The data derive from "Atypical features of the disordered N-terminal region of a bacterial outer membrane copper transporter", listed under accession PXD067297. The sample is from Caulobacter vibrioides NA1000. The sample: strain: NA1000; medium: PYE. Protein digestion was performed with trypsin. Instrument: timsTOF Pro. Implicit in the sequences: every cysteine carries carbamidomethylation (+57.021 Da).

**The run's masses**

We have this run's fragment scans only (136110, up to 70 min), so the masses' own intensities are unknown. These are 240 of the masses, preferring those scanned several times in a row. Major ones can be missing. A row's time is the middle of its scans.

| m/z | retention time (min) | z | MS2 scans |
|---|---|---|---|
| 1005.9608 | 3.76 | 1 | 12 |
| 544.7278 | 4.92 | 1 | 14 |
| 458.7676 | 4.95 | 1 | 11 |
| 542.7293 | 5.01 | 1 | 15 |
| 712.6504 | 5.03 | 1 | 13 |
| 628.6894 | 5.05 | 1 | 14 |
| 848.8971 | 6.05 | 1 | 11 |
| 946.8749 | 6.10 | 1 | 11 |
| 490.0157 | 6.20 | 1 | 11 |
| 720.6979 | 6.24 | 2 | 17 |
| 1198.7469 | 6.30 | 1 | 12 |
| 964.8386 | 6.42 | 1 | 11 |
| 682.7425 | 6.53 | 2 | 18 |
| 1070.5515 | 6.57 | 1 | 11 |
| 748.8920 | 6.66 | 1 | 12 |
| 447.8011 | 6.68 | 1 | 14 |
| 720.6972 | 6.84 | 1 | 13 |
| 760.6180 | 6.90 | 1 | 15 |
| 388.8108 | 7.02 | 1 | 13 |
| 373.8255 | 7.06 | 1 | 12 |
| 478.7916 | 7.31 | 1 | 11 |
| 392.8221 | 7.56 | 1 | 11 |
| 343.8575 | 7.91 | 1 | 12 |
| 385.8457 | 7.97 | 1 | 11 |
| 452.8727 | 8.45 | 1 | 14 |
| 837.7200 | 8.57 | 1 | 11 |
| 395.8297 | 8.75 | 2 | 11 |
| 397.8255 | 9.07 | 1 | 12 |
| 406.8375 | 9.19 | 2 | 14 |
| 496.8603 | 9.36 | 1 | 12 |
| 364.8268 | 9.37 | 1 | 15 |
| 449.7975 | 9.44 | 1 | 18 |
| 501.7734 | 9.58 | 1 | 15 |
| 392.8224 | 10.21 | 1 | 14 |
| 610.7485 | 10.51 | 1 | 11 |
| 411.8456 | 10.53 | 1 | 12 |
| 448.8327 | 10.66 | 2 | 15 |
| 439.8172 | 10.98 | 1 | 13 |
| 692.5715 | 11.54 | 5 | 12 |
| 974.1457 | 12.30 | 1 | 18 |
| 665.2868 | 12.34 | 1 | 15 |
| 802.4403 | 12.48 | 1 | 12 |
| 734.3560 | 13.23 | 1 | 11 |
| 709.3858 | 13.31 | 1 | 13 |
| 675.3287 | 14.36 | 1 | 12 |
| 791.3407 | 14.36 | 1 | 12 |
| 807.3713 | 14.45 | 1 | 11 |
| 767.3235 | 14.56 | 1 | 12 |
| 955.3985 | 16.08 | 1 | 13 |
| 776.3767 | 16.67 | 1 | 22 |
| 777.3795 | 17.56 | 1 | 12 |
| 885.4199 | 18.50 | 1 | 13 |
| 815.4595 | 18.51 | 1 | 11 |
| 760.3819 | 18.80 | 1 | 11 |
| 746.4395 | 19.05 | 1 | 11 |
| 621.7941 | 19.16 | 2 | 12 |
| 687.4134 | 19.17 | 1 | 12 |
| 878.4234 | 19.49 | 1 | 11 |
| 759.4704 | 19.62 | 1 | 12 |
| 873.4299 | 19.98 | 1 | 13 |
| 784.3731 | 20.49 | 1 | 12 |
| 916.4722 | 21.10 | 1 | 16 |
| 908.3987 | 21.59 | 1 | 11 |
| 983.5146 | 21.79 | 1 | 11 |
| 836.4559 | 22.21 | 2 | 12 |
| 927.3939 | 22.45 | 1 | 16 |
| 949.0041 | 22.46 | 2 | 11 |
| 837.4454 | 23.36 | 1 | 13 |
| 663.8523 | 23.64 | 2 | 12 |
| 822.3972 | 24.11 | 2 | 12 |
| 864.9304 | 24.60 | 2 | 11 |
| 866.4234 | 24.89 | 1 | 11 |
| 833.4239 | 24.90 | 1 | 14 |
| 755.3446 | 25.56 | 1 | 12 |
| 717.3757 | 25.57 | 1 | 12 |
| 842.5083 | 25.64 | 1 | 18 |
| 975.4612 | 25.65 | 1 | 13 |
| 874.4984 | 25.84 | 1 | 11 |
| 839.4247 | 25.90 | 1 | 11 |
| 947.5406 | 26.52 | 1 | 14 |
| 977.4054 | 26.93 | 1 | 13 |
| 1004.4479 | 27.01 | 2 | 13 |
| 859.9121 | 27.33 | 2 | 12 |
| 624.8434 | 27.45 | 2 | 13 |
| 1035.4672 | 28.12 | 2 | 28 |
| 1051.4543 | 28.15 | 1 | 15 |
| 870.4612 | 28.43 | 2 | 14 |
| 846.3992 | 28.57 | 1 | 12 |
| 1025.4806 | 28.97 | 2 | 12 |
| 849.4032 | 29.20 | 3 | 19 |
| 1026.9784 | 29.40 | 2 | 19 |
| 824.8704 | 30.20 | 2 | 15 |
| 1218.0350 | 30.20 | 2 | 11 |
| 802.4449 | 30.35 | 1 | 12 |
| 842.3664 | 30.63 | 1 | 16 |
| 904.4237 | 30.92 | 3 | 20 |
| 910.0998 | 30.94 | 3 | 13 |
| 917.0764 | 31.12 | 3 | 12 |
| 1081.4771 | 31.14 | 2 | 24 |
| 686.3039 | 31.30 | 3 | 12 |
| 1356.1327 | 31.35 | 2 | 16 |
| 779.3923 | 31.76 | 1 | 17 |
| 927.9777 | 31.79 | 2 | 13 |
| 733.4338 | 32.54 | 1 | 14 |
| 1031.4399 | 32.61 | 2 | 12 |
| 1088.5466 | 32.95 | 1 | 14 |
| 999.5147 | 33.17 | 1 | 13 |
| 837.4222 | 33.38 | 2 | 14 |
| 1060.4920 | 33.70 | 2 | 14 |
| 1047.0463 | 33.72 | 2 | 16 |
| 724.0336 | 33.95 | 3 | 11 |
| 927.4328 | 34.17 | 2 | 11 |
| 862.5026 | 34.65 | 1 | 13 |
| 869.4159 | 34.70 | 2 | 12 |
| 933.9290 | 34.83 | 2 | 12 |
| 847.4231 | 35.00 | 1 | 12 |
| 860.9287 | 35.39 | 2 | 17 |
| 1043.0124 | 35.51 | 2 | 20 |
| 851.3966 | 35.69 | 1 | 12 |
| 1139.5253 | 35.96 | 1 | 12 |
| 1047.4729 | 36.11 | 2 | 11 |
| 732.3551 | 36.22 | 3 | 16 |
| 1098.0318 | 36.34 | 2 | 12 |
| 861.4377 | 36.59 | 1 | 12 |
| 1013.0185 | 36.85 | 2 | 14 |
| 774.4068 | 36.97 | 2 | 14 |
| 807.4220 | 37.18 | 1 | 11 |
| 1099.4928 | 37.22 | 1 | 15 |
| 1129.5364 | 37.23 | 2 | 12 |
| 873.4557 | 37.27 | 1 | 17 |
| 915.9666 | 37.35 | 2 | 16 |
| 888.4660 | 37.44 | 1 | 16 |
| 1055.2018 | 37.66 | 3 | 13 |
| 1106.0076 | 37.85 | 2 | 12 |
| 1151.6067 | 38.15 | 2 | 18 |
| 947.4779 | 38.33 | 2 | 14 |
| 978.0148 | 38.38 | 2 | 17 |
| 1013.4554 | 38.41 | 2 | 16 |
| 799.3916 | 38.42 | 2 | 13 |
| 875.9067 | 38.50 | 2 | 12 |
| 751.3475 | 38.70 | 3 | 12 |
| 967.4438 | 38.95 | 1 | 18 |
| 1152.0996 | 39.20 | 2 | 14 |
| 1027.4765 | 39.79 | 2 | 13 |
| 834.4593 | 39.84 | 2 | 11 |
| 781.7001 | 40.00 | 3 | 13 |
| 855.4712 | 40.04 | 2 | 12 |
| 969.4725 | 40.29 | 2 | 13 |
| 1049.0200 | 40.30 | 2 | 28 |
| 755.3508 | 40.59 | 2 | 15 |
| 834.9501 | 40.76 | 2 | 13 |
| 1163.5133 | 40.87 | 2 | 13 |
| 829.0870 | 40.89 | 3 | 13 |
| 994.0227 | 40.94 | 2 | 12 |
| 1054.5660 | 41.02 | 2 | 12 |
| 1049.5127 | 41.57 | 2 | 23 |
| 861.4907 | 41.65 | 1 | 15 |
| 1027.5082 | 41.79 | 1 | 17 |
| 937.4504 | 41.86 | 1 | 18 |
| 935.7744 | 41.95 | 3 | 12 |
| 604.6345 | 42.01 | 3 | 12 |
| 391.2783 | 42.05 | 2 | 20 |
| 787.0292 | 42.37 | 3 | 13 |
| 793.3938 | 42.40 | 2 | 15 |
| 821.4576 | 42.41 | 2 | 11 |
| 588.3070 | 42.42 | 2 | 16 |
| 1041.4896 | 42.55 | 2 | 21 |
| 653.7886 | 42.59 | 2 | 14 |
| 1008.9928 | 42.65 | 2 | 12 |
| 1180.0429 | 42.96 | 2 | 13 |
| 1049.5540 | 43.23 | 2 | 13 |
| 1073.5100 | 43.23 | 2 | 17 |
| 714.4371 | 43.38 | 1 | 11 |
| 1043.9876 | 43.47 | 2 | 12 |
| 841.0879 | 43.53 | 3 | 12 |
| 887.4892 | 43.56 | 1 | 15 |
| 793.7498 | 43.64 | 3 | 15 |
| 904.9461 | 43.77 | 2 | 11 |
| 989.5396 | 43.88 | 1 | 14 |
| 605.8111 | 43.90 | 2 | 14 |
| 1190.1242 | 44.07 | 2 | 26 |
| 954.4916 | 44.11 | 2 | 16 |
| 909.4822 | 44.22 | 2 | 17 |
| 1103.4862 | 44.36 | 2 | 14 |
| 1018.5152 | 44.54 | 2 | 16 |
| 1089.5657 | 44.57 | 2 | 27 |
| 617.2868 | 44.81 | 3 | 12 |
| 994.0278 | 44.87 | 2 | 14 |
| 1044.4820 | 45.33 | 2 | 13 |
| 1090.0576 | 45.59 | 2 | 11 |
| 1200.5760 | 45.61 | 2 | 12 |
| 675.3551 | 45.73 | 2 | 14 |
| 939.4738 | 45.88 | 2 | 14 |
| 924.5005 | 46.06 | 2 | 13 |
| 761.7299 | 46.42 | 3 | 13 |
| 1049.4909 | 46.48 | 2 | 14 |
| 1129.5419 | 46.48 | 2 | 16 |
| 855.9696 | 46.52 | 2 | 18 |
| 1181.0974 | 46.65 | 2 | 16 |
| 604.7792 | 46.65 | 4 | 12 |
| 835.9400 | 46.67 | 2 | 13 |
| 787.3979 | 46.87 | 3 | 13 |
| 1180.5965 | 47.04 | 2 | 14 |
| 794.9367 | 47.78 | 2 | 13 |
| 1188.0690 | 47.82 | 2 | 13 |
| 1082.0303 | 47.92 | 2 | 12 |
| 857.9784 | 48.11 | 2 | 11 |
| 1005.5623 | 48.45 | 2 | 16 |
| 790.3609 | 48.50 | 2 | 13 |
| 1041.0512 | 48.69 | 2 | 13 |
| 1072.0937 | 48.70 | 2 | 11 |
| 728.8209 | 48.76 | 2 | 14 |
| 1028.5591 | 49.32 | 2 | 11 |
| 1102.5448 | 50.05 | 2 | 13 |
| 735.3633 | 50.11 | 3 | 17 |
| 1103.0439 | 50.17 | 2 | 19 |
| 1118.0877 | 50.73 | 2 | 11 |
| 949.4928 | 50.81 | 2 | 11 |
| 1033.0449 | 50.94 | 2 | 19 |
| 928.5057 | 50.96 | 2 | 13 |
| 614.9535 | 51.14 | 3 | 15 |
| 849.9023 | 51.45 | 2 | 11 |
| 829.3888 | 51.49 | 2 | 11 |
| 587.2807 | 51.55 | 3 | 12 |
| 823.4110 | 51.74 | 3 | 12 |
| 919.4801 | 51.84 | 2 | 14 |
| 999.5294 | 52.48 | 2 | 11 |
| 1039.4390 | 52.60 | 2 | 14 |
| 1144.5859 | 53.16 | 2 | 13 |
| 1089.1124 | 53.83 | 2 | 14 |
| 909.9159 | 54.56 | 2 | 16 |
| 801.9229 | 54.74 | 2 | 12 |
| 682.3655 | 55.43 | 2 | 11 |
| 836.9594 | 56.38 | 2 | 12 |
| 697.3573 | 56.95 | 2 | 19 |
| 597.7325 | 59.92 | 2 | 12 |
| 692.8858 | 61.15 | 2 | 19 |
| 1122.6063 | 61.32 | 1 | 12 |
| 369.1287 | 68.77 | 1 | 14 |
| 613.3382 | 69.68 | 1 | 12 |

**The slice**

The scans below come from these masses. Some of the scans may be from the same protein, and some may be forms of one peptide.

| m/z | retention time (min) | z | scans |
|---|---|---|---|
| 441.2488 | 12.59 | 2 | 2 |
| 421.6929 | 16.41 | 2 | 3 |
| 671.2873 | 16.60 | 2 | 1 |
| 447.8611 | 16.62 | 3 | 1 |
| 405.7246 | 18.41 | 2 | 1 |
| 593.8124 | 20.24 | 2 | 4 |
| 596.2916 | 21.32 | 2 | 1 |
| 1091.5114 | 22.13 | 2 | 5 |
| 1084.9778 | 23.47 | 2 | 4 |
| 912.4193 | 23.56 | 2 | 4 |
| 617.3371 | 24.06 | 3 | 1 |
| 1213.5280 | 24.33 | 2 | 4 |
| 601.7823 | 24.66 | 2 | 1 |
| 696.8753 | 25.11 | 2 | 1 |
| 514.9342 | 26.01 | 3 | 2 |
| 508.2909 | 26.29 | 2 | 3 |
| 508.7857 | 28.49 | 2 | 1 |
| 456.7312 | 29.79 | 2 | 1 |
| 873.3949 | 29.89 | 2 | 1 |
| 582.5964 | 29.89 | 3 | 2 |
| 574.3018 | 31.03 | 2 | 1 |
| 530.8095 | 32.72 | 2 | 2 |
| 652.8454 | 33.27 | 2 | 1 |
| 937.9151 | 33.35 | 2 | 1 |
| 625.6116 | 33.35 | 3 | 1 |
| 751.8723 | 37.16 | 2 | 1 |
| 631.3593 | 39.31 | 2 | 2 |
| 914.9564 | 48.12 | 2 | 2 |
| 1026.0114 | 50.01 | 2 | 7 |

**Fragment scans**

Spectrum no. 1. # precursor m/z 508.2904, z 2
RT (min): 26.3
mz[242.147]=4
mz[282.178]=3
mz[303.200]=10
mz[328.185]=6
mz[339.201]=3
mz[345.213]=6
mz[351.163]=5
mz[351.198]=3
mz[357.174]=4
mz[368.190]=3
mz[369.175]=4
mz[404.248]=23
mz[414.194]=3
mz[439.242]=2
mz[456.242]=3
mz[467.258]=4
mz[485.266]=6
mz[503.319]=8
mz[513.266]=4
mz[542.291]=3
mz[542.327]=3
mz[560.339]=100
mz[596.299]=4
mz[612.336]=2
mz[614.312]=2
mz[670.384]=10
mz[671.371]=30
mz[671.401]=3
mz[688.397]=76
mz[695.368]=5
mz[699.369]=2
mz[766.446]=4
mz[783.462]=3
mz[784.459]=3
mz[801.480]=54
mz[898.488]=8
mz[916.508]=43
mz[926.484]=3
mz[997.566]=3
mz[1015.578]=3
Putative peptide: VDIQGVTVGK - 99%
From: Large ribosomal subunit protein uL3 (rplC, Q9A8V3)
Peak labels:
560.339 y(6)
688.397 y(7)
801.480 y(8)
916.508 y(9)
671.371 y(7)-NH3
404.248 y(4)
303.200 y(3)
670.384 y(7)-H2O
503.319 y(5)
898.488 y(9)-H2O
328.185 b(3)
695.368 b(7)-H2O
357.174 int DIQ
242.147 int IQ
513.266 b(5)
784.459 y(8)-NH3
542.327 y(6)-H2O
1015.578 precursor
414.194 int DIQG
456.242 b(4)
783.462 y(8)-H2O
612.336 b(6)

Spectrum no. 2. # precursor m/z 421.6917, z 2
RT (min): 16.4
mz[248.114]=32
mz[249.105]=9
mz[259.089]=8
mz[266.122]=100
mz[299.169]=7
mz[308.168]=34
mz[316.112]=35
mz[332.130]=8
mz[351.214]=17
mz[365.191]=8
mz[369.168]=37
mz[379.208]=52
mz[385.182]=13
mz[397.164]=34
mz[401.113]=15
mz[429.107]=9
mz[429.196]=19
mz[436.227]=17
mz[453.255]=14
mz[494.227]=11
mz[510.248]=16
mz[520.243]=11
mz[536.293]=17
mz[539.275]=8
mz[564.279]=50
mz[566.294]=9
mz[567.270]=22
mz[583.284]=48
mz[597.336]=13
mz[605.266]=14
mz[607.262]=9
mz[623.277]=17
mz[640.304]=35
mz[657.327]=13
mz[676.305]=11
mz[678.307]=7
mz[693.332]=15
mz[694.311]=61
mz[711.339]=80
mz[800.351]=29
Putative peptide: MAGHLGQE - 99%
From: Large ribosomal subunit protein uL3 (rplC, Q9A8V3)
Peak labels:
266.122 int AGH
711.339 y(7)
694.311 y(7)-NH3
379.208 int AGHL
583.284 y(5)
369.168 a(4)
316.112 y(3)-NH3
640.304 y(6)
308.168 int GHL
397.164 b(4)
567.270 b(6)
429.196 y(4)-NH3
436.227 int HLGQ
623.277 y(6)-NH3
510.248 b(5)
693.332 y(7)-H2O
259.089 y(2)-NH3
365.191 int GHLG
539.275 a(6)
678.307 b(7)-NH3
299.169 int LGQ

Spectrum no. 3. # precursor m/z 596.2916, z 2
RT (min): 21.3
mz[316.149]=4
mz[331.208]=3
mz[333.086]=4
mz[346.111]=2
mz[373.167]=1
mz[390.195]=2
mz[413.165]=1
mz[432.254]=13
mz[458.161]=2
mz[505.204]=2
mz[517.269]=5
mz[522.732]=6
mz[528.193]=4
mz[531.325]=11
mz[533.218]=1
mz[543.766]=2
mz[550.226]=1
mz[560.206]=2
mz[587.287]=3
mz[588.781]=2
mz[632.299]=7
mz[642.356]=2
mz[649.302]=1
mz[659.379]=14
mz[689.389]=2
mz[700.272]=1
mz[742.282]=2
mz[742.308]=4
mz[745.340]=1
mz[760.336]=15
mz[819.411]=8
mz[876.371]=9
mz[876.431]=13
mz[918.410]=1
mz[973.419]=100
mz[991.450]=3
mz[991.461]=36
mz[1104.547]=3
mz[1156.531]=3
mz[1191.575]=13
Putative peptide: SLDGCQVTGVR - 99%
From: Large ribosomal subunit protein uL3 (rplC, Q9A8V3)
Peak labels:
991.461 y(9)
760.336 b(7)
659.379 y(6)
432.254 y(4)
876.431 y(8)
1191.575 precursor
531.325 y(5)
819.411 y(7)
316.149 b(3)
742.308 b(7)-H2O
333.086 int DGC
331.208 y(3)
1104.547 y(10)
587.287 precursor-H2O++
543.766 y(10)-H2O++
642.356 y(6)-NH3
373.167 b(4)
918.410 b(9)

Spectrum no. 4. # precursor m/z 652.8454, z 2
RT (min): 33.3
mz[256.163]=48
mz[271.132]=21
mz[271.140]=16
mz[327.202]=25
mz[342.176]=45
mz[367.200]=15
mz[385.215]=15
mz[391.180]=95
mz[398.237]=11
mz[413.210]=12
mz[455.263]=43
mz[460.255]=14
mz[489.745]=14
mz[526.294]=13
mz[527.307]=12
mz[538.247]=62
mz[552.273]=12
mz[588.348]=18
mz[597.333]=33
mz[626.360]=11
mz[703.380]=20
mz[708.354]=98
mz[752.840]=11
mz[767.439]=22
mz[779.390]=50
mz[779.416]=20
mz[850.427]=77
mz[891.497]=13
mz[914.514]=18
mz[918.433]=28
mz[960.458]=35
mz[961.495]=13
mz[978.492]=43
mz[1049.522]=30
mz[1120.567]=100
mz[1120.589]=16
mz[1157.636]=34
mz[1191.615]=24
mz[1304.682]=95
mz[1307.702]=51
Putative peptide: IAAAQAAGLFKDE - 99%
From: acetyl-CoA C-acyltransferase (CCNA_03575, A0A0H3CFB3)
Peak labels:
1120.567 y(11)
708.354 y(6)
1304.682 precursor
391.180 y(3)
850.427 y(8)
538.247 y(4)
779.390 y(7)
256.163 b(3)
342.176 int AAAQ
455.263 b(5)
978.492 y(9)
1157.636 b(12)
597.333 b(7)
1049.522 y(10)
327.202 b(4)
1191.615 y(12)
767.439 b(9)
914.514 b(10)
271.140 int AAQ
489.745 y(9)++
526.294 b(6)
552.273 y(11)-NH3++

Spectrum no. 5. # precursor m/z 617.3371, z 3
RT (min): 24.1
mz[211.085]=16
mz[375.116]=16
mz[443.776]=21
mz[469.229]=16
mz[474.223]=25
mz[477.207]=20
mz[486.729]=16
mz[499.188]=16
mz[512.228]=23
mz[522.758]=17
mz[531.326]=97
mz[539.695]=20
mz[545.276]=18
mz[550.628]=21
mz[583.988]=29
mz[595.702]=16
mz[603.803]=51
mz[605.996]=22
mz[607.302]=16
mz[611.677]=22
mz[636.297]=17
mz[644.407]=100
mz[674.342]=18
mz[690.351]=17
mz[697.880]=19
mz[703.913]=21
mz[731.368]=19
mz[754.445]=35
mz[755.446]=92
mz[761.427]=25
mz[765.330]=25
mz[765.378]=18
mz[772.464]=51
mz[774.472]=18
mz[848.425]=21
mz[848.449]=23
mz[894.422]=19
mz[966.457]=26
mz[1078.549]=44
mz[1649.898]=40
Putative peptide: TVEKDGYTALQLGAGAKK - 90%
From: Large ribosomal subunit protein uL3 (rplC, Q9A8V3)
Peak labels:
644.407 y(7)
531.326 y(6)
755.446 y(8)-NH3
772.464 y(8)
603.803 b(11)++
1078.549 b(10)
1649.898 y(16)
474.223 b(9)-H2O++
894.422 b(8)

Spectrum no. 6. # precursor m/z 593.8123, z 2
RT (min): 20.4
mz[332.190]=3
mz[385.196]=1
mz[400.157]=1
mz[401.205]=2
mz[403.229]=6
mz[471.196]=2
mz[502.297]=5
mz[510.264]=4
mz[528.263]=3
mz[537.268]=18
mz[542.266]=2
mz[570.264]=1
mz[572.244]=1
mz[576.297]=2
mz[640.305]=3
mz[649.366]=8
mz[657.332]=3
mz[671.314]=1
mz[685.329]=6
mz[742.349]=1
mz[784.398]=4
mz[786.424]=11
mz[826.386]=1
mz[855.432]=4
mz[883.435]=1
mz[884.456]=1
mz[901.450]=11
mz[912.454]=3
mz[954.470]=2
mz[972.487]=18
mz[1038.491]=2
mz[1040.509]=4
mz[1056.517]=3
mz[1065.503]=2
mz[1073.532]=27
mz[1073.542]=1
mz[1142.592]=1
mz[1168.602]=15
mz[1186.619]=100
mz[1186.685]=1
Putative peptide: LTADHFVAGQK - 99%
From: Large ribosomal subunit protein uL3 (rplC, Q9A8V3)
Peak labels:
1186.619 precursor
972.487 y(9)
537.268 y(10)++
901.450 y(8)
786.424 y(7)
649.366 y(6)
403.229 y(4)
685.329 b(6)
502.297 y(5)
1040.509 b(10)
855.432 b(8)
784.398 b(7)
1056.517 y(10)-NH3
657.332 a(6)
912.454 b(9)
332.190 y(3)
528.263 y(10)-H2O++
471.196 int ADHF
954.470 y(9)-H2O
401.205 b(4)
400.157 int DHF
1073.542 y(10)
884.456 a(9)
883.435 y(8)-H2O

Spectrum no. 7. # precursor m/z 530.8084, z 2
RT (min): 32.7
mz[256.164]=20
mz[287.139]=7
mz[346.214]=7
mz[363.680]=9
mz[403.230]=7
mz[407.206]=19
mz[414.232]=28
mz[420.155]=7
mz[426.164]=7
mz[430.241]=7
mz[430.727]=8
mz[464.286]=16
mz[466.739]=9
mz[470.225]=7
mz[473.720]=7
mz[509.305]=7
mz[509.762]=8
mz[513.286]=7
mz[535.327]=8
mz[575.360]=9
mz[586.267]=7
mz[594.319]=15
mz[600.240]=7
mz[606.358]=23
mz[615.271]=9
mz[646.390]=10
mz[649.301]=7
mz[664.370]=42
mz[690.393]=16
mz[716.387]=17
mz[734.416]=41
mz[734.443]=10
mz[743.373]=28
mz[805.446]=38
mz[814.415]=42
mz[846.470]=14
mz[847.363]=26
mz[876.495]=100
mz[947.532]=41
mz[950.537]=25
Relative to scan 4, the neutral mass is about 244.07 Da lighter. Recurring here: scan 4's b(3). Shifted by that mass: scan 4's y(6) to 464.286 (y(4) here), y(7) to 535.327 (y(5) here), y(8) to 606.358 (y(6) here), y(9) to 734.416 (y(7) here), y(10) to 805.446 (y(8) here).
Putative peptide: IAAAQAAGLFK - 99%
From: acetyl-CoA C-acyltransferase (CCNA_03575, A0A0H3CFB3)
Peak labels:
876.495 y(9)
947.532 y(10)
734.416 y(7)
805.446 y(8)
606.358 y(6)
256.164 b(3)
464.286 y(4)
535.327 y(5)
403.230 y(8)++
430.241 y(9)-NH3++

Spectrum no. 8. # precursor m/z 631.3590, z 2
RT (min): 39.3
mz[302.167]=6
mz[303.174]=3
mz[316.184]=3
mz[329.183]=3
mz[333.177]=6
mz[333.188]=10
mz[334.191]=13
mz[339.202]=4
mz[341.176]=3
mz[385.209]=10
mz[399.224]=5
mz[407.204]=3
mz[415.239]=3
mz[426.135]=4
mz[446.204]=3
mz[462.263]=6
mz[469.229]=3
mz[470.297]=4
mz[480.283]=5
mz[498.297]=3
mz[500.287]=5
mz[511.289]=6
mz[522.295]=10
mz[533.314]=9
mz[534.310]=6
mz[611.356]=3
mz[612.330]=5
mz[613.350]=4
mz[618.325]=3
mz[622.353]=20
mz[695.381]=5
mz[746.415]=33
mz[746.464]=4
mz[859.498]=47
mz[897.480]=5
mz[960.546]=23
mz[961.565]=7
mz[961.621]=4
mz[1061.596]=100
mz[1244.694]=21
Putative peptide: TVTTLNVTVWK - 99%
From: Large ribosomal subunit protein uL3 (rplC, Q9A8V3)
Peak labels:
1061.596 y(9)
859.498 y(7)
746.415 y(6)
960.546 y(8)
622.353 precursor-H2O++
385.209 b(4)-H2O
522.295 y(9)-H2O++
333.188 y(2)
533.314 y(4)
302.167 b(3)
612.330 b(6)-H2O
498.297 b(5)-H2O
316.184 int TTL
415.239 y(3)-NH3

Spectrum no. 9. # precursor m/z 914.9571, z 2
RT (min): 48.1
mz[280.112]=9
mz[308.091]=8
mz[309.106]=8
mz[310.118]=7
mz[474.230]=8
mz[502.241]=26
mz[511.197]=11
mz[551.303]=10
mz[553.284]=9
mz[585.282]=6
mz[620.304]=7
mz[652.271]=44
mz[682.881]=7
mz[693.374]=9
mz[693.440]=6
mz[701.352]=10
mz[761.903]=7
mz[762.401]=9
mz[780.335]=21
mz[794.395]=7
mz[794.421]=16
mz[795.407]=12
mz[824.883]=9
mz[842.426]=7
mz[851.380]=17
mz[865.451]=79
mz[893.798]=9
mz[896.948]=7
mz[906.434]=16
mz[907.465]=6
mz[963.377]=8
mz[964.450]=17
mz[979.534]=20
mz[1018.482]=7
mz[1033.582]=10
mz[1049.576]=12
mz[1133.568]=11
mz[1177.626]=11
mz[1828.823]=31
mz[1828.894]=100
Putative peptide: FCSSGLQAIATAANYVR - 90%
From: acetyl-CoA C-acyltransferase (CCNA_03575, A0A0H3CFB3)
Peak labels:
1828.894 precursor
865.451 y(8)
652.271 b(6)
780.335 b(7)
964.450 b(9)
851.380 b(8)
906.434 precursor-NH3++
794.421 y(7)
1049.576 y(10)
1177.626 y(11)
551.303 y(4)
693.374 y(6)
280.112 a(2)
1018.482 b(10)-NH3

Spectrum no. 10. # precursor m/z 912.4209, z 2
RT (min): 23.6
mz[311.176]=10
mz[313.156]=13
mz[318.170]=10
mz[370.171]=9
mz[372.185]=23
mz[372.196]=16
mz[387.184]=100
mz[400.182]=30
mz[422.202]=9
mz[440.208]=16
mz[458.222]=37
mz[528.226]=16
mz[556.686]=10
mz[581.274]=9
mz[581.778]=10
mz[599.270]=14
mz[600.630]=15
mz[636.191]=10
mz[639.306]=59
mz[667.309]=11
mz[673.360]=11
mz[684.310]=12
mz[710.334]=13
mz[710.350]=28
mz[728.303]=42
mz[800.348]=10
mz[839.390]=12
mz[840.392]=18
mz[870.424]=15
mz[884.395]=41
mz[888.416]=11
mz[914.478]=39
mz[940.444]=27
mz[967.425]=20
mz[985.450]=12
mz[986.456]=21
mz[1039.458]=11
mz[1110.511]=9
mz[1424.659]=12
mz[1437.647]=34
Putative peptide: AGEAAPAAAETPAEEAPAAE - 90%
From: Large ribosomal subunit protein uL3 (rplC, Q9A8V3)
Peak labels:
387.184 y(4)
639.306 b(8)
884.395 y(9)
458.222 y(5)
1437.647 b(16)
400.182 b(5)
710.350 b(9)
940.444 b(11)
372.185 a(5)
967.425 y(10)-H2O
440.208 y(5)-H2O
985.450 y(10)
839.390 b(10)
1424.659 y(15)

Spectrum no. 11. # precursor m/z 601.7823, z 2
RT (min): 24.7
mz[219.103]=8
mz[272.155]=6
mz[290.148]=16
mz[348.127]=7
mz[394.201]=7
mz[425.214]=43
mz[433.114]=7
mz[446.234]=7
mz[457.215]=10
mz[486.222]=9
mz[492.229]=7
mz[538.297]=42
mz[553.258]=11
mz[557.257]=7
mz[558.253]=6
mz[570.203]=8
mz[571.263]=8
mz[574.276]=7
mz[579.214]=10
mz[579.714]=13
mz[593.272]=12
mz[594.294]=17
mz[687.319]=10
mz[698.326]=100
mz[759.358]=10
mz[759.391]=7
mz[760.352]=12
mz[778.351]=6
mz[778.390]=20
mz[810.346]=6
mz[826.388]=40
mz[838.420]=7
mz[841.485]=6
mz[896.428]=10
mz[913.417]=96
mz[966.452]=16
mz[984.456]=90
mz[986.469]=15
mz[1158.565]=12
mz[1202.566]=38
Putative peptide: AFASQCLYSR - 99%
From: acetyl-CoA C-acyltransferase (CCNA_03575, A0A0H3CFB3)
Peak labels:
698.326 y(5)
913.417 y(7)
984.456 y(8)
425.214 y(3)
538.297 y(4)
826.388 y(6)
1202.566 precursor
966.452 y(8)-H2O
290.148 b(3)
593.272 precursor-NH3++
457.215 y(7)++
557.257 y(9)-H2O++
778.351 b(7)

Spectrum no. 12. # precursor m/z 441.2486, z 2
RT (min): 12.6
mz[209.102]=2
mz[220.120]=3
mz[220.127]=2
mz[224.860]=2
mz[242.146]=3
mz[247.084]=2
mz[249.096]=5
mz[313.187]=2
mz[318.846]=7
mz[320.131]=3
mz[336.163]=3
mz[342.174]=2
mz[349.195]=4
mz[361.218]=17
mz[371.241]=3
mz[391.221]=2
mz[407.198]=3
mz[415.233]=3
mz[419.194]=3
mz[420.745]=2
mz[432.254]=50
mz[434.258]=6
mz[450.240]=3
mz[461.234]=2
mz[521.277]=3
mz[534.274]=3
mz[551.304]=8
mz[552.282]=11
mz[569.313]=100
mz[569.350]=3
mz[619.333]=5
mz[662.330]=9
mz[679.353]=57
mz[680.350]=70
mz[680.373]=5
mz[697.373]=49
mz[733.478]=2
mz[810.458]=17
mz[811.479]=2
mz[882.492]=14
Putative peptide: AIQHAVSR - 99%
From: acetyl-CoA C-acyltransferase (CCNA_03575, A0A0H3CFB3)
Peak labels:
569.313 y(5)
680.350 y(6)-NH3
679.353 y(6)-H2O
432.254 y(4)
697.373 y(6)
810.458 y(7)
361.218 y(3)
552.282 y(5)-NH3
551.304 y(5)-H2O
349.195 y(6)++
521.277 b(5)
450.240 b(4)
415.233 y(4)-NH3
313.187 b(3)
209.102 int HA

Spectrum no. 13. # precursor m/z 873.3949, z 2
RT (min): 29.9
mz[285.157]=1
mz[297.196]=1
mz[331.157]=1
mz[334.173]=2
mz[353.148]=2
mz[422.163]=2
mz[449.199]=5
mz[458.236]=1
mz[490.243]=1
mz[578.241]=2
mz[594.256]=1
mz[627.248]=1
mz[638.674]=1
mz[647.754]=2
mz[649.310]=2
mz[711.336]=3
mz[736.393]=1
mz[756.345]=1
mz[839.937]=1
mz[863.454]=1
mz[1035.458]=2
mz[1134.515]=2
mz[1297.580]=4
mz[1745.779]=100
Putative peptide: SFVDYVVDKDECNR - 99%
From: acetyl-CoA C-acyltransferase (CCNA_03575, A0A0H3CFB3)
Peak labels:
1745.779 precursor
449.199 b(4)
1297.580 b(11)
711.336 b(6)
1035.458 y(8)
578.241 y(4)
334.173 b(3)
649.310 b(11)++
1134.515 y(9)
756.345 y(12)++
594.256 b(5)-H2O

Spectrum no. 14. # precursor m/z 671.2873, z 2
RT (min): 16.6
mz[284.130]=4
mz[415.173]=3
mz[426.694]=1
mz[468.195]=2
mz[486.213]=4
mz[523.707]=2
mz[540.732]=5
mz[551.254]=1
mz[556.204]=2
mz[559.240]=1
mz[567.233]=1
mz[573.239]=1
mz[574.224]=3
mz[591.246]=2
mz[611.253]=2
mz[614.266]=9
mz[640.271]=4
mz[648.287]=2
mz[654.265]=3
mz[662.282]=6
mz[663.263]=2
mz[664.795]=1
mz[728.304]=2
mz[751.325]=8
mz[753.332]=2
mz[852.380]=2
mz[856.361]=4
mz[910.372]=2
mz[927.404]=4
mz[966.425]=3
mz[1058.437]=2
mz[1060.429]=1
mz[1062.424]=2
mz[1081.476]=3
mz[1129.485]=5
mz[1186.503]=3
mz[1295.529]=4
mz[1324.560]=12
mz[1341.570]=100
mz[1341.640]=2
Putative peptide: GGFNNTHGAAMAGH - 99%
From: acetyl-CoA C-acyltransferase (CCNA_03575, A0A0H3CFB3)
Peak labels:
1341.570 precursor
614.266 y(7)
751.325 y(8)
662.282 precursor-H2O++
540.732 y(11)++
1129.485 b(12)
856.361 b(9)
486.213 y(5)
927.404 b(10)
284.130 y(3)
415.173 y(4)
1186.503 b(13)
966.425 y(10)
574.224 b(6)-NH3
852.380 y(9)
591.246 b(6)
728.304 b(7)
910.372 b(10)-NH3
1058.437 b(11)
426.694 y(9)++
573.239 b(6)-H2O

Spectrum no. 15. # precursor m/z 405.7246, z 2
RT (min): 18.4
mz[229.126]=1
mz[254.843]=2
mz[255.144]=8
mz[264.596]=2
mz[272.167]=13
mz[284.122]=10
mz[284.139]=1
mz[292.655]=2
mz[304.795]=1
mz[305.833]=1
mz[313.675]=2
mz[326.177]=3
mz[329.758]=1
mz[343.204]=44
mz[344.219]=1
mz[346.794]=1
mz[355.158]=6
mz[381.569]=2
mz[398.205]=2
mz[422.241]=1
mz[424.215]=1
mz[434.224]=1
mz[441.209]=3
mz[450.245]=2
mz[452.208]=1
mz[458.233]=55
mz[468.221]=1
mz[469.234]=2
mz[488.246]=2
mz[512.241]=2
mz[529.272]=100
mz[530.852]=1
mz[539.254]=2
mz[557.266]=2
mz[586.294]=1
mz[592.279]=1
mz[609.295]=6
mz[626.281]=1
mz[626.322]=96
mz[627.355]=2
Putative peptide: ALPADAPR - 99%
From: Large ribosomal subunit protein uL3 (rplC, Q9A8V3)
Peak labels:
529.272 y(5)
626.322 y(6)
458.233 y(4)
343.204 y(3)
272.167 y(2)
284.122 int PAD
255.144 y(2)-NH3
609.295 y(6)-NH3
355.158 int PADA
326.177 y(3)-NH3
441.209 y(4)-NH3
512.241 y(5)-NH3
452.208 int PADAP

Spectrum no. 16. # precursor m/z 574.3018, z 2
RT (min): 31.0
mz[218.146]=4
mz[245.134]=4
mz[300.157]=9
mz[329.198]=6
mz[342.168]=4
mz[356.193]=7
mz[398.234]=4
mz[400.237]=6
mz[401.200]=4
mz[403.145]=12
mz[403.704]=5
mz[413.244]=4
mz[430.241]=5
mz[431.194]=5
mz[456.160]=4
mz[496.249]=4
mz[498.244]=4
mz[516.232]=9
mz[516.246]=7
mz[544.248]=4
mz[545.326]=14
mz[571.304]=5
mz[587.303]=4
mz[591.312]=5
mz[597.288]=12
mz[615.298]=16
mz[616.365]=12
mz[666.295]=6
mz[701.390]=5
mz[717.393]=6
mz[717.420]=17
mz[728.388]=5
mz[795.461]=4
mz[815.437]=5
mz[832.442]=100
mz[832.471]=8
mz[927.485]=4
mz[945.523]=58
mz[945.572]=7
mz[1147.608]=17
Putative peptide: AMIDTADIVAK - 99%
From: acetyl-CoA C-acyltransferase (CCNA_03575, A0A0H3CFB3)
Peak labels:
832.442 y(8)
945.523 y(9)
717.420 y(7)
545.326 y(5)
616.365 y(6)
403.145 int DTAD
431.194 b(4)
218.146 y(2)
401.200 int IDTA

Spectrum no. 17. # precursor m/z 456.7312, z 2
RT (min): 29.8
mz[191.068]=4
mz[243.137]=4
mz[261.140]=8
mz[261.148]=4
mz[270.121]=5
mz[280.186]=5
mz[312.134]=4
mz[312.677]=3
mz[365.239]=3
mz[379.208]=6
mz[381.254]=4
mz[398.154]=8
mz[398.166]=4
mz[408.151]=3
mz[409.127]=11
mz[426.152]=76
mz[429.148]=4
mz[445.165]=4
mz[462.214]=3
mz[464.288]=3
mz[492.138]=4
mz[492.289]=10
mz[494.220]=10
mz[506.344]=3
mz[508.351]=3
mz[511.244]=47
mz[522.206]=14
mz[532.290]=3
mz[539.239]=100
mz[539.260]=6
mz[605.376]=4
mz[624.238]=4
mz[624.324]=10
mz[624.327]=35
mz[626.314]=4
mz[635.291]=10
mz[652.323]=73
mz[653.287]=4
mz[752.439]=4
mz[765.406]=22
Putative peptide: CAGHLLLE - 98%
From: acetyl-CoA C-acyltransferase (CCNA_03575, A0A0H3CFB3)
Peak labels:
539.239 b(5)
426.152 b(4)
652.323 b(6)
511.244 a(5)
624.327 a(6)
765.406 b(7)
379.208 int AGHL
270.121 b(5)++
261.148 y(2)
752.439 y(7)
243.137 y(2)-H2O
408.151 b(4)-H2O

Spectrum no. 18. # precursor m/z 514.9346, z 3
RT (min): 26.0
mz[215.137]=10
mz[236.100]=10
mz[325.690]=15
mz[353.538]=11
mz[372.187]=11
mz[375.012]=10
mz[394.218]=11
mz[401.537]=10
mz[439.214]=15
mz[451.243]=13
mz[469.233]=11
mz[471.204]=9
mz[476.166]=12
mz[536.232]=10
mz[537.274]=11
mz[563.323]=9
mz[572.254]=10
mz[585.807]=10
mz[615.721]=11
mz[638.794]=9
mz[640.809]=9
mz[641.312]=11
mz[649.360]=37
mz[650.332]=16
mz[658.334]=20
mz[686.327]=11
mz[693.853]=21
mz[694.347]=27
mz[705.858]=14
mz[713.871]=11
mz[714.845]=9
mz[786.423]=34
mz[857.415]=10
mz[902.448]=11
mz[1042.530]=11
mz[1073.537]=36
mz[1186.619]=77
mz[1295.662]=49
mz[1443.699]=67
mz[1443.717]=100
Against scan 6, this peptide measures about 356.17 Da heavier. Shared peaks include scan 6's y(6), y(7), y(10) and y(10)++.
Putative peptide: VGAELTADHFVAGQK - 99%
From: Large ribosomal subunit protein uL3 (rplC, Q9A8V3)
Peak labels:
1443.717 y(14)
1186.619 y(11)
649.360 y(6)
1073.537 y(10)
786.423 y(7)
693.853 y(13)++
658.334 y(12)++
537.274 y(10)++
215.137 int LT

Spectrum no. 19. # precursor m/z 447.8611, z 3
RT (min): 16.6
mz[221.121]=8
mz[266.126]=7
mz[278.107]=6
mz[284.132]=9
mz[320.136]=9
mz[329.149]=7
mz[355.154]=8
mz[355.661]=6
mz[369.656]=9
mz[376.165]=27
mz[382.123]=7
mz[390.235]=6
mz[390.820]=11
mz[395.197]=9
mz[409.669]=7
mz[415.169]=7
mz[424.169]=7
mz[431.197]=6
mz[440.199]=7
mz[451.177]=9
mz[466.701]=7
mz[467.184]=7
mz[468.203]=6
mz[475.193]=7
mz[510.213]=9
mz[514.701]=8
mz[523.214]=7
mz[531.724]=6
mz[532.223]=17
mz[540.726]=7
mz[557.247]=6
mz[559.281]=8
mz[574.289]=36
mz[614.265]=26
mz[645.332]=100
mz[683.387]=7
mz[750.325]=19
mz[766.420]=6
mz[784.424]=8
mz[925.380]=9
The same neutral mass as scan 14, in a different charge state and at about the same time. The peaks in common include that scan's y(3), y(4), y(7) and y(11)++.
Putative peptide: GGFNNTHGAAMAGH - 85%; or something unlisted - 15%
From: acetyl-CoA C-acyltransferase (CCNA_03575, A0A0H3CFB3)
Peak labels:
376.165 b(4)
614.265 y(7)
532.223 y(11)-NH3++
284.132 y(3)
415.169 y(4)
540.726 y(11)++
475.193 y(10)-NH3++
531.724 y(11)-H2O++
557.247 y(6)

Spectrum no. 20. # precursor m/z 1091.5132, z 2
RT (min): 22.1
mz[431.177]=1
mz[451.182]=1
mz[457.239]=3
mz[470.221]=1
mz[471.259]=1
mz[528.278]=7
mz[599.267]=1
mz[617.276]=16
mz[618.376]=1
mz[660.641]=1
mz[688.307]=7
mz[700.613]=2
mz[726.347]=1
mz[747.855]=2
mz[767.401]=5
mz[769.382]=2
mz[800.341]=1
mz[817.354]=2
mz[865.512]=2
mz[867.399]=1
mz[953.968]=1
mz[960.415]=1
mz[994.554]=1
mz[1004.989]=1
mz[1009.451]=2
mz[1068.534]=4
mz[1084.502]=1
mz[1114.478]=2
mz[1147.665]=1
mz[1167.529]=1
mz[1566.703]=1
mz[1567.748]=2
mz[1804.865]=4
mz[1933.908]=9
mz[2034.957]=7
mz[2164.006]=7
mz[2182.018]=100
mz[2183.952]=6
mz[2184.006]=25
Putative peptide: KAGEAAPAAAETPAEEAPAAETE - 90%
From: Large ribosomal subunit protein uL3 (rplC, Q9A8V3)
Peak labels:
2182.018 precursor
617.276 y(6)
1933.908 b(21)
2034.957 b(22)
688.307 y(7)
528.278 b(6)
767.401 b(9)
1068.534 b(12)
1804.865 b(20)
457.239 b(5)
1114.478 y(11)
817.354 y(8)
747.855 b(16)++
470.221 int PAAET
431.177 y(4)-H2O
599.267 y(6)-H2O

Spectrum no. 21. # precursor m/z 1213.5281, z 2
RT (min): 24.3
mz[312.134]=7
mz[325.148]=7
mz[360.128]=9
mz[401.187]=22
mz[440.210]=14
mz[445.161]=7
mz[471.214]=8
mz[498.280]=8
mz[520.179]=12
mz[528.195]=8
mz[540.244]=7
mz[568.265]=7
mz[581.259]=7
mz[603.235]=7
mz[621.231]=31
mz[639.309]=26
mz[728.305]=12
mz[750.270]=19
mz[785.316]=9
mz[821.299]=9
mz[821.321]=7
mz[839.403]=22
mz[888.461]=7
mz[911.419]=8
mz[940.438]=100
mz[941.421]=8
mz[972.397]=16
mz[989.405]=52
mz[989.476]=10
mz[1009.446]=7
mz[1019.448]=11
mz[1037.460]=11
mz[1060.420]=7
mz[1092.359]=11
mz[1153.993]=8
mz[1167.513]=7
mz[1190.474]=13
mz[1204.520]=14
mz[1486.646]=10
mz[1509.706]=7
Relative to scan 10, this peptide measures about 602.21 Da heavier. Shared peaks include that scan's b(8), b(10) and b(11). Moved by the same mass: scan 10's y(4) to 989.405 (y(10) here).
Putative peptide: AGEAAPAAAETPAEEAPAAETEEGEG - 90%
From: Large ribosomal subunit protein uL3 (rplC, Q9A8V3)
Peak labels:
940.438 b(11)
989.405 y(10)
621.231 y(6)
639.309 b(8)
839.403 b(10)
750.270 y(7)
1204.520 precursor-H2O++
440.210 int PAAAE
520.179 y(5)
1486.646 y(15)
603.235 y(6)-H2O
568.265 b(7)
821.321 y(8)

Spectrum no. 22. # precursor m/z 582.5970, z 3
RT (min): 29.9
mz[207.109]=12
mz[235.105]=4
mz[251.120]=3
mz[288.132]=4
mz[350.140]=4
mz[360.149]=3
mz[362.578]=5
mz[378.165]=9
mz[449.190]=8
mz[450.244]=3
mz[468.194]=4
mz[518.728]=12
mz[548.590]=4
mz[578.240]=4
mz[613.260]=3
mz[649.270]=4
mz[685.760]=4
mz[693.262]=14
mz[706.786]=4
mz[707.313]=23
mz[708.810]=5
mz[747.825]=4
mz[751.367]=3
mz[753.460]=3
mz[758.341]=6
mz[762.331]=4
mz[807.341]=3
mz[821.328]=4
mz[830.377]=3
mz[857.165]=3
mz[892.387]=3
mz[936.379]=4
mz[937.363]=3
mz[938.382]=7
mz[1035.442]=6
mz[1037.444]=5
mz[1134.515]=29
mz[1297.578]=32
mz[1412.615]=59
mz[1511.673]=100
Same neutral mass as scan 13, at another charge and at about the same time. The peaks in common include scan 13's b(11), y(4), y(8) and y(9).
Putative peptide: SFVDYVVDKDECNR - 99%
From: acetyl-CoA C-acyltransferase (CCNA_03575, A0A0H3CFB3)
Peak labels:
1511.673 y(12)
1412.615 y(11)
1297.578 b(11)
1134.515 y(9)
693.262 y(5)
207.109 a(2)
378.165 int VDY
449.190 y(3)
1035.442 y(8)
936.379 y(7)
747.825 y(12)-NH3++
578.240 y(4)
235.105 b(2)

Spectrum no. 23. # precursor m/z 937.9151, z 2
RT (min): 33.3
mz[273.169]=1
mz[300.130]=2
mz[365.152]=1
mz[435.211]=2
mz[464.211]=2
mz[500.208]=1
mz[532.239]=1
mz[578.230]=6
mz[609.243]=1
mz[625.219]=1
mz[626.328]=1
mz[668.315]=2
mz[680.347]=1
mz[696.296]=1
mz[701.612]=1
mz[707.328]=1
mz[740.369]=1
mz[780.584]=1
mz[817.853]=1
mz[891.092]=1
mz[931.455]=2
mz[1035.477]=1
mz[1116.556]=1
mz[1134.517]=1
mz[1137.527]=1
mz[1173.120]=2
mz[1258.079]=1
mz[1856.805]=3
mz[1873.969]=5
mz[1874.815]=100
Putative peptide: ESFVDYVVDKDECNR - 60%; or something unlisted - 40%
From: acetyl-CoA C-acyltransferase (CCNA_03575, A0A0H3CFB3), if the peptide is right
Peak labels:
1874.815 precursor
578.230 y(4)
1134.517 y(9)

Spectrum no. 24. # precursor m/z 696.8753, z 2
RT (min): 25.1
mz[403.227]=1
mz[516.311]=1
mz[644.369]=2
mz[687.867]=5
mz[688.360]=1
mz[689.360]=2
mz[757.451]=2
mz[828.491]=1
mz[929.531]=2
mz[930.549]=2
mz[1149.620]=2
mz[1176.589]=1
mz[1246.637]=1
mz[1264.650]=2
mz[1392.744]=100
Putative peptide: KDGYTALQLGAGAK - 99%
From: Large ribosomal subunit protein uL3 (rplC, Q9A8V3)
Peak labels:
1392.744 precursor
687.867 precursor-H2O++
644.369 y(7)
1264.650 y(13)
757.451 y(8)
929.531 y(10)
1149.620 y(12)
828.491 y(9)
516.311 y(6)
1246.637 b(13)
403.227 y(5)
688.360 precursor-NH3++

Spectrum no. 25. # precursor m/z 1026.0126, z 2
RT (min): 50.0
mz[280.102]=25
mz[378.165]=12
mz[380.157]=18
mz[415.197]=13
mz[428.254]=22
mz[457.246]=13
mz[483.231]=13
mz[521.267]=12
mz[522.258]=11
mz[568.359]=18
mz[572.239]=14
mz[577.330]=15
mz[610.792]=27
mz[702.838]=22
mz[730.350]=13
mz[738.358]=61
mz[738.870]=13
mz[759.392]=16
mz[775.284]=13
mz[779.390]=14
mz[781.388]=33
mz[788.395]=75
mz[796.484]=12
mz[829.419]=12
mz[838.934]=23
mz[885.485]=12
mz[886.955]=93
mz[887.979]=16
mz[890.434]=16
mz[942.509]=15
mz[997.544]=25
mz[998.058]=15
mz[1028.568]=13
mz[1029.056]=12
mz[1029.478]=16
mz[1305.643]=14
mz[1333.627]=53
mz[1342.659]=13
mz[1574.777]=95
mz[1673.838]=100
Putative peptide: FITAGNASQLSDGAAAVVVME - 60%; or something unlisted - 40%
From: acetyl-CoA C-acyltransferase (CCNA_03575, A0A0H3CFB3), if the peptide is right
Peak labels:
1673.838 b(18)
1574.777 b(17)
1333.627 b(14)
890.434 b(9)
1305.643 a(14)
378.165 y(3)

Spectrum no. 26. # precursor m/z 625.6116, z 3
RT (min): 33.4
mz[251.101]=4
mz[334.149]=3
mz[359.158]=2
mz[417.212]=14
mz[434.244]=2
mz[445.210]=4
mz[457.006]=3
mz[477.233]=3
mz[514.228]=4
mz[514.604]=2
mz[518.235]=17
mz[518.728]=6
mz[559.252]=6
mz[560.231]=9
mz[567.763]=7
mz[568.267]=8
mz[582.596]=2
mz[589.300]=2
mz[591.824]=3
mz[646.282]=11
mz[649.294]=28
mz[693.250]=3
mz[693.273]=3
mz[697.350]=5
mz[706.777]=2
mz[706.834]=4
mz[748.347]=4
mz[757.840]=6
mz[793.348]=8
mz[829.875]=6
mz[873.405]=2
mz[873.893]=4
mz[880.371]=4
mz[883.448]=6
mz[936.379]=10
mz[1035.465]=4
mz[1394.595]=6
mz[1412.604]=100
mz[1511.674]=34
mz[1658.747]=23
Relative to scan 22, the neutral mass is about 129.04 Da heavier. Shared peaks include scan 22's y(5), y(7), y(8), y(11) and y(12).
Putative peptide: ESFVDYVVDKDECNR - 99%
From: acetyl-CoA C-acyltransferase (CCNA_03575, A0A0H3CFB3)
Peak labels:
1412.604 y(11)
1511.674 y(12)
649.294 b(11)++
1658.747 y(13)
518.235 y(8)++
936.379 y(7)
560.231 b(5)-H2O
568.267 y(9)++ isotope
567.763 y(9)++
559.252 y(9)-NH3++
829.875 y(13)++
1394.595 y(11)-H2O
1035.465 y(8)
445.210 b(4)-H2O
477.233 int VDYV
693.273 y(5)
582.596 y(14)+++
359.158 int DKD
873.405 y(14)++

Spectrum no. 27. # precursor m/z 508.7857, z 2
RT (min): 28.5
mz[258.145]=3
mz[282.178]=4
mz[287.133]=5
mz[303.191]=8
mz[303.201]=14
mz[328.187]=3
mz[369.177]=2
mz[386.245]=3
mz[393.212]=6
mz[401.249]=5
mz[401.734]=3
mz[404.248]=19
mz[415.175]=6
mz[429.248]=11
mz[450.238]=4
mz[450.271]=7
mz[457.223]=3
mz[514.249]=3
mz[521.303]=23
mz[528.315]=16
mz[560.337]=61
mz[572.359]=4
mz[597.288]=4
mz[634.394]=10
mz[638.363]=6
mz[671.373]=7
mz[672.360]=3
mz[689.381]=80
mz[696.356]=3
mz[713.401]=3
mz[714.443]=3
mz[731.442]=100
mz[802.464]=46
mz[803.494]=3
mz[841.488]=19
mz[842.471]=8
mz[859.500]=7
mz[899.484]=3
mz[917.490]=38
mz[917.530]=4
Against scan 1, the neutral mass is about 0.99 Da heavier. Shared peaks include scan 1's b(3), y(3), y(4) and y(6). Shifted by that mass: that scan's b(4) to 457.223, b(5) to 514.249, y(7) to 689.381, y(8) to 802.464, y(9) to 917.490.
Putative peptide: VDIQ[Deamidated]GVTVGK - 99%
From: Large ribosomal subunit protein uL3 (rplC, Q9A8V3)
Peak labels:
689.381 y(7)
560.337 y(6)
802.464 y(8)
917.490 y(9)
404.248 y(4)
303.201 y(3)
671.373 y(7)-H2O
401.734 y(8)++
696.356 b(7)-H2O
514.249 b(5)
899.484 y(9)-H2O
258.145 int GVT
457.223 b(4)
328.187 b(3)

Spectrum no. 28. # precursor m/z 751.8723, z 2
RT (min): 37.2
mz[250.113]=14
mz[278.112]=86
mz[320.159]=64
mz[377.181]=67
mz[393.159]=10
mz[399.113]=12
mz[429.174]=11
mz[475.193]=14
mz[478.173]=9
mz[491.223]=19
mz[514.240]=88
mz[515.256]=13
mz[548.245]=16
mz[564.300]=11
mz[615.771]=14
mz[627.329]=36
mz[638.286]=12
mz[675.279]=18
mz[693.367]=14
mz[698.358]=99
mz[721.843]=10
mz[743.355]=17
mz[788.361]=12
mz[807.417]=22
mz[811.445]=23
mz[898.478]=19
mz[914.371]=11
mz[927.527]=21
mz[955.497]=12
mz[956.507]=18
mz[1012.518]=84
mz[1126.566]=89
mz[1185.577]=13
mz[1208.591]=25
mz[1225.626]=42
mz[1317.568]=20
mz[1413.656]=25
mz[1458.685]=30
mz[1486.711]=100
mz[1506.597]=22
Putative peptide: YNVNGGSIAIGHPFG - 99%
From: acetyl-CoA C-acyltransferase (CCNA_03575, A0A0H3CFB3)
Peak labels:
698.358 y(7)
1126.566 y(12)
514.240 y(5)
278.112 b(2)
1012.518 y(11)
377.181 b(3)
320.159 y(3)
1225.626 y(13)
627.329 y(6)
1208.591 y(13)-NH3
811.445 y(8)
491.223 b(4)
898.478 y(9)
743.355 precursor-NH3++
548.245 b(5)
955.497 y(10)
788.361 b(8)-NH3

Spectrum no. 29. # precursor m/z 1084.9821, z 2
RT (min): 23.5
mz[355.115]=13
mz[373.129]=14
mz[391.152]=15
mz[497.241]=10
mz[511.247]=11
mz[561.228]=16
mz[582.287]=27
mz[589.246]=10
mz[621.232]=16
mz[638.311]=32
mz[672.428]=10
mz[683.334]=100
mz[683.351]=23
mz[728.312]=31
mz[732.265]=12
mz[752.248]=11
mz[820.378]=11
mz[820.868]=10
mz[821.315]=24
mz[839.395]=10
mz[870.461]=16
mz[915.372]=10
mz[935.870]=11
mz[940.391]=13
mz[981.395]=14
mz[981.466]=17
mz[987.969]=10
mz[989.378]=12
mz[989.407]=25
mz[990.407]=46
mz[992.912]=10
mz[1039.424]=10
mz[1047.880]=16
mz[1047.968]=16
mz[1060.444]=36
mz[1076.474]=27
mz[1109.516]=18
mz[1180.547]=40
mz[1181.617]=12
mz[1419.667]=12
Compared with scan 21, this peptide measures about 257.09 Da lighter. Shared peaks include that scan's y(6), y(8) and y(10). Moved by the same mass: that scan's b(11) to 683.334 (b(8) here).
Putative peptide: AAPAAAETPAEEAPAAETEEGEG - 90%
From: Large ribosomal subunit protein uL3 (rplC, Q9A8V3)
Peak labels:
683.334 b(8)
1180.547 b(13)
1060.444 y(11)
1076.474 precursor-NH3++
582.287 b(7)
989.407 y(10)
821.315 y(8)
1109.516 b(12)
621.232 y(6)
1419.667 b(16)
732.265 y(7)-H2O

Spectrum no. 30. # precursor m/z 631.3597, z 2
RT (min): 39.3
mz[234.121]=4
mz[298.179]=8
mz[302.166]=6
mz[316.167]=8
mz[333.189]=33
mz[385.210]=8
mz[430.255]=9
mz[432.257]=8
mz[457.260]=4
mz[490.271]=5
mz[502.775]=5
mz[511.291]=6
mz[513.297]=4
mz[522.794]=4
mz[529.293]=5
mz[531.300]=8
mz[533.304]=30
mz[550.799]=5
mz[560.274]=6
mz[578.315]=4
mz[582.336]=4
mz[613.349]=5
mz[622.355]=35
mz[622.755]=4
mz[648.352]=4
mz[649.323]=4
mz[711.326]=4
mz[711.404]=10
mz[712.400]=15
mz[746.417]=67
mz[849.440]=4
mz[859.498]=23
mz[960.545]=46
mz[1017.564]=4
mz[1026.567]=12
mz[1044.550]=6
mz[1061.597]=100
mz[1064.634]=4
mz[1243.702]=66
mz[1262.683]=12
The same precursor as scan 8 and at about the same time. The peaks in common include that scan's b(3), y(2), y(4), y(6), y(7), y(8) and y(9).
Putative peptide: TVTTLNVTVWK - 99%
From: Large ribosomal subunit protein uL3 (rplC, Q9A8V3)
Peak labels:
1061.597 y(9)
746.417 y(6)
960.545 y(8)
622.355 precursor-H2O++
333.189 y(2)
533.304 y(4)
859.498 y(7)
711.404 b(7)-H2O
430.255 y(7)++
531.300 y(9)++
432.257 y(3)
316.167 y(2)-NH3
385.210 b(4)-H2O
302.166 b(3)

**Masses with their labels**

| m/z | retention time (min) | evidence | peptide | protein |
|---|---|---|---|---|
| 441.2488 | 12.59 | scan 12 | AIQHAVSR | acetyl-CoA C-acyltransferase (A0A0H3CFB3) |
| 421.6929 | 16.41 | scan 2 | MAGHLGQE | rplC |
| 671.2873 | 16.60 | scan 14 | GGFNNTHGAAMAGH | acetyl-CoA C-acyltransferase (A0A0H3CFB3) |
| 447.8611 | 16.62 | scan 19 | GGFNNTHGAAMAGH | acetyl-CoA C-acyltransferase (A0A0H3CFB3) |
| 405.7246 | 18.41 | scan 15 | ALPADAPR | rplC |
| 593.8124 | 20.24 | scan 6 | LTADHFVAGQK | rplC |
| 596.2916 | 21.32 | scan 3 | SLDGCQVTGVR | rplC |
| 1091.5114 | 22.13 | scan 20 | KAGEAAPAAAETPAEEAPAAETE | rplC |
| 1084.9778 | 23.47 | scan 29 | AAPAAAETPAEEAPAAETEEGEG | rplC |
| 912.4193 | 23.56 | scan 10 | AGEAAPAAAETPAEEAPAAE | rplC |
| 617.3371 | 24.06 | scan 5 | TVEKDGYTALQLGAGAKK | rplC |
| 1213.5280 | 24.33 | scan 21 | AGEAAPAAAETPAEEAPAAETEEGEG | rplC |
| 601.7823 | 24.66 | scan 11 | AFASQCLYSR | acetyl-CoA C-acyltransferase (A0A0H3CFB3) |
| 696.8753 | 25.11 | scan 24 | KDGYTALQLGAGAK | rplC |
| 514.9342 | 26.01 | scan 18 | VGAELTADHFVAGQK | rplC |
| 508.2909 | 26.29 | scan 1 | VDIQGVTVGK | rplC |
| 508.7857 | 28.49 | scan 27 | VDIQ[Deamidated]GVTVGK | rplC |
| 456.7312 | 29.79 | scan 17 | CAGHLLLE | acetyl-CoA C-acyltransferase (A0A0H3CFB3) |
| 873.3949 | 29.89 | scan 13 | SFVDYVVDKDECNR | acetyl-CoA C-acyltransferase (A0A0H3CFB3) |
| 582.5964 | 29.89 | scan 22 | SFVDYVVDKDECNR | acetyl-CoA C-acyltransferase (A0A0H3CFB3) |
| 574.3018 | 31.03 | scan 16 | AMIDTADIVAK | acetyl-CoA C-acyltransferase (A0A0H3CFB3) |
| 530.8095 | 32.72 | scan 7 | IAAAQAAGLFK | acetyl-CoA C-acyltransferase (A0A0H3CFB3) |
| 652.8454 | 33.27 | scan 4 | IAAAQAAGLFKDE | acetyl-CoA C-acyltransferase (A0A0H3CFB3) |
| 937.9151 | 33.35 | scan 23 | ESFVDYVVDKDECNR (uncertain) | acetyl-CoA C-acyltransferase (A0A0H3CFB3), if the peptide is right |
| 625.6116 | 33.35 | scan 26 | ESFVDYVVDKDECNR | acetyl-CoA C-acyltransferase (A0A0H3CFB3) |
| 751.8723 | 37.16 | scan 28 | YNVNGGSIAIGHPFG | acetyl-CoA C-acyltransferase (A0A0H3CFB3) |
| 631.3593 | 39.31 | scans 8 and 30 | TVTTLNVTVWK | rplC |
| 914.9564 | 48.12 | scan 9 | FCSSGLQAIATAANYVR | acetyl-CoA C-acyltransferase (A0A0H3CFB3) |
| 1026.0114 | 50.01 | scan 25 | FITAGNASQLSDGAAAVVVME (uncertain) | acetyl-CoA C-acyltransferase (A0A0H3CFB3), if the peptide is right |

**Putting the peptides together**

- Scans 1, 2, 3, 5, 6, 8, 10, 15, 18, 20, 21, 24, 27, 29 and 30: 13 peptides of Large ribosomal subunit protein uL3 (rplC, Q9A8V3). These scans cover residues 34-62, 98-122, 167-185, 216-223 and 229-255 of its 255 residues.
- Scans 4, 7, 9, 11, 12, 13, 14, 16, 17, 19, 22, 26 and 28: 11 peptides of acetyl-CoA C-acyltransferase (CCNA_03575, A0A0H3CFB3). These scans cover residues 20-41, 89-105, 149-159, 179-191, 209-223, 321-330, 340-354 and 360-367 of its 395 residues. Scans 23 and 25 may belong here too.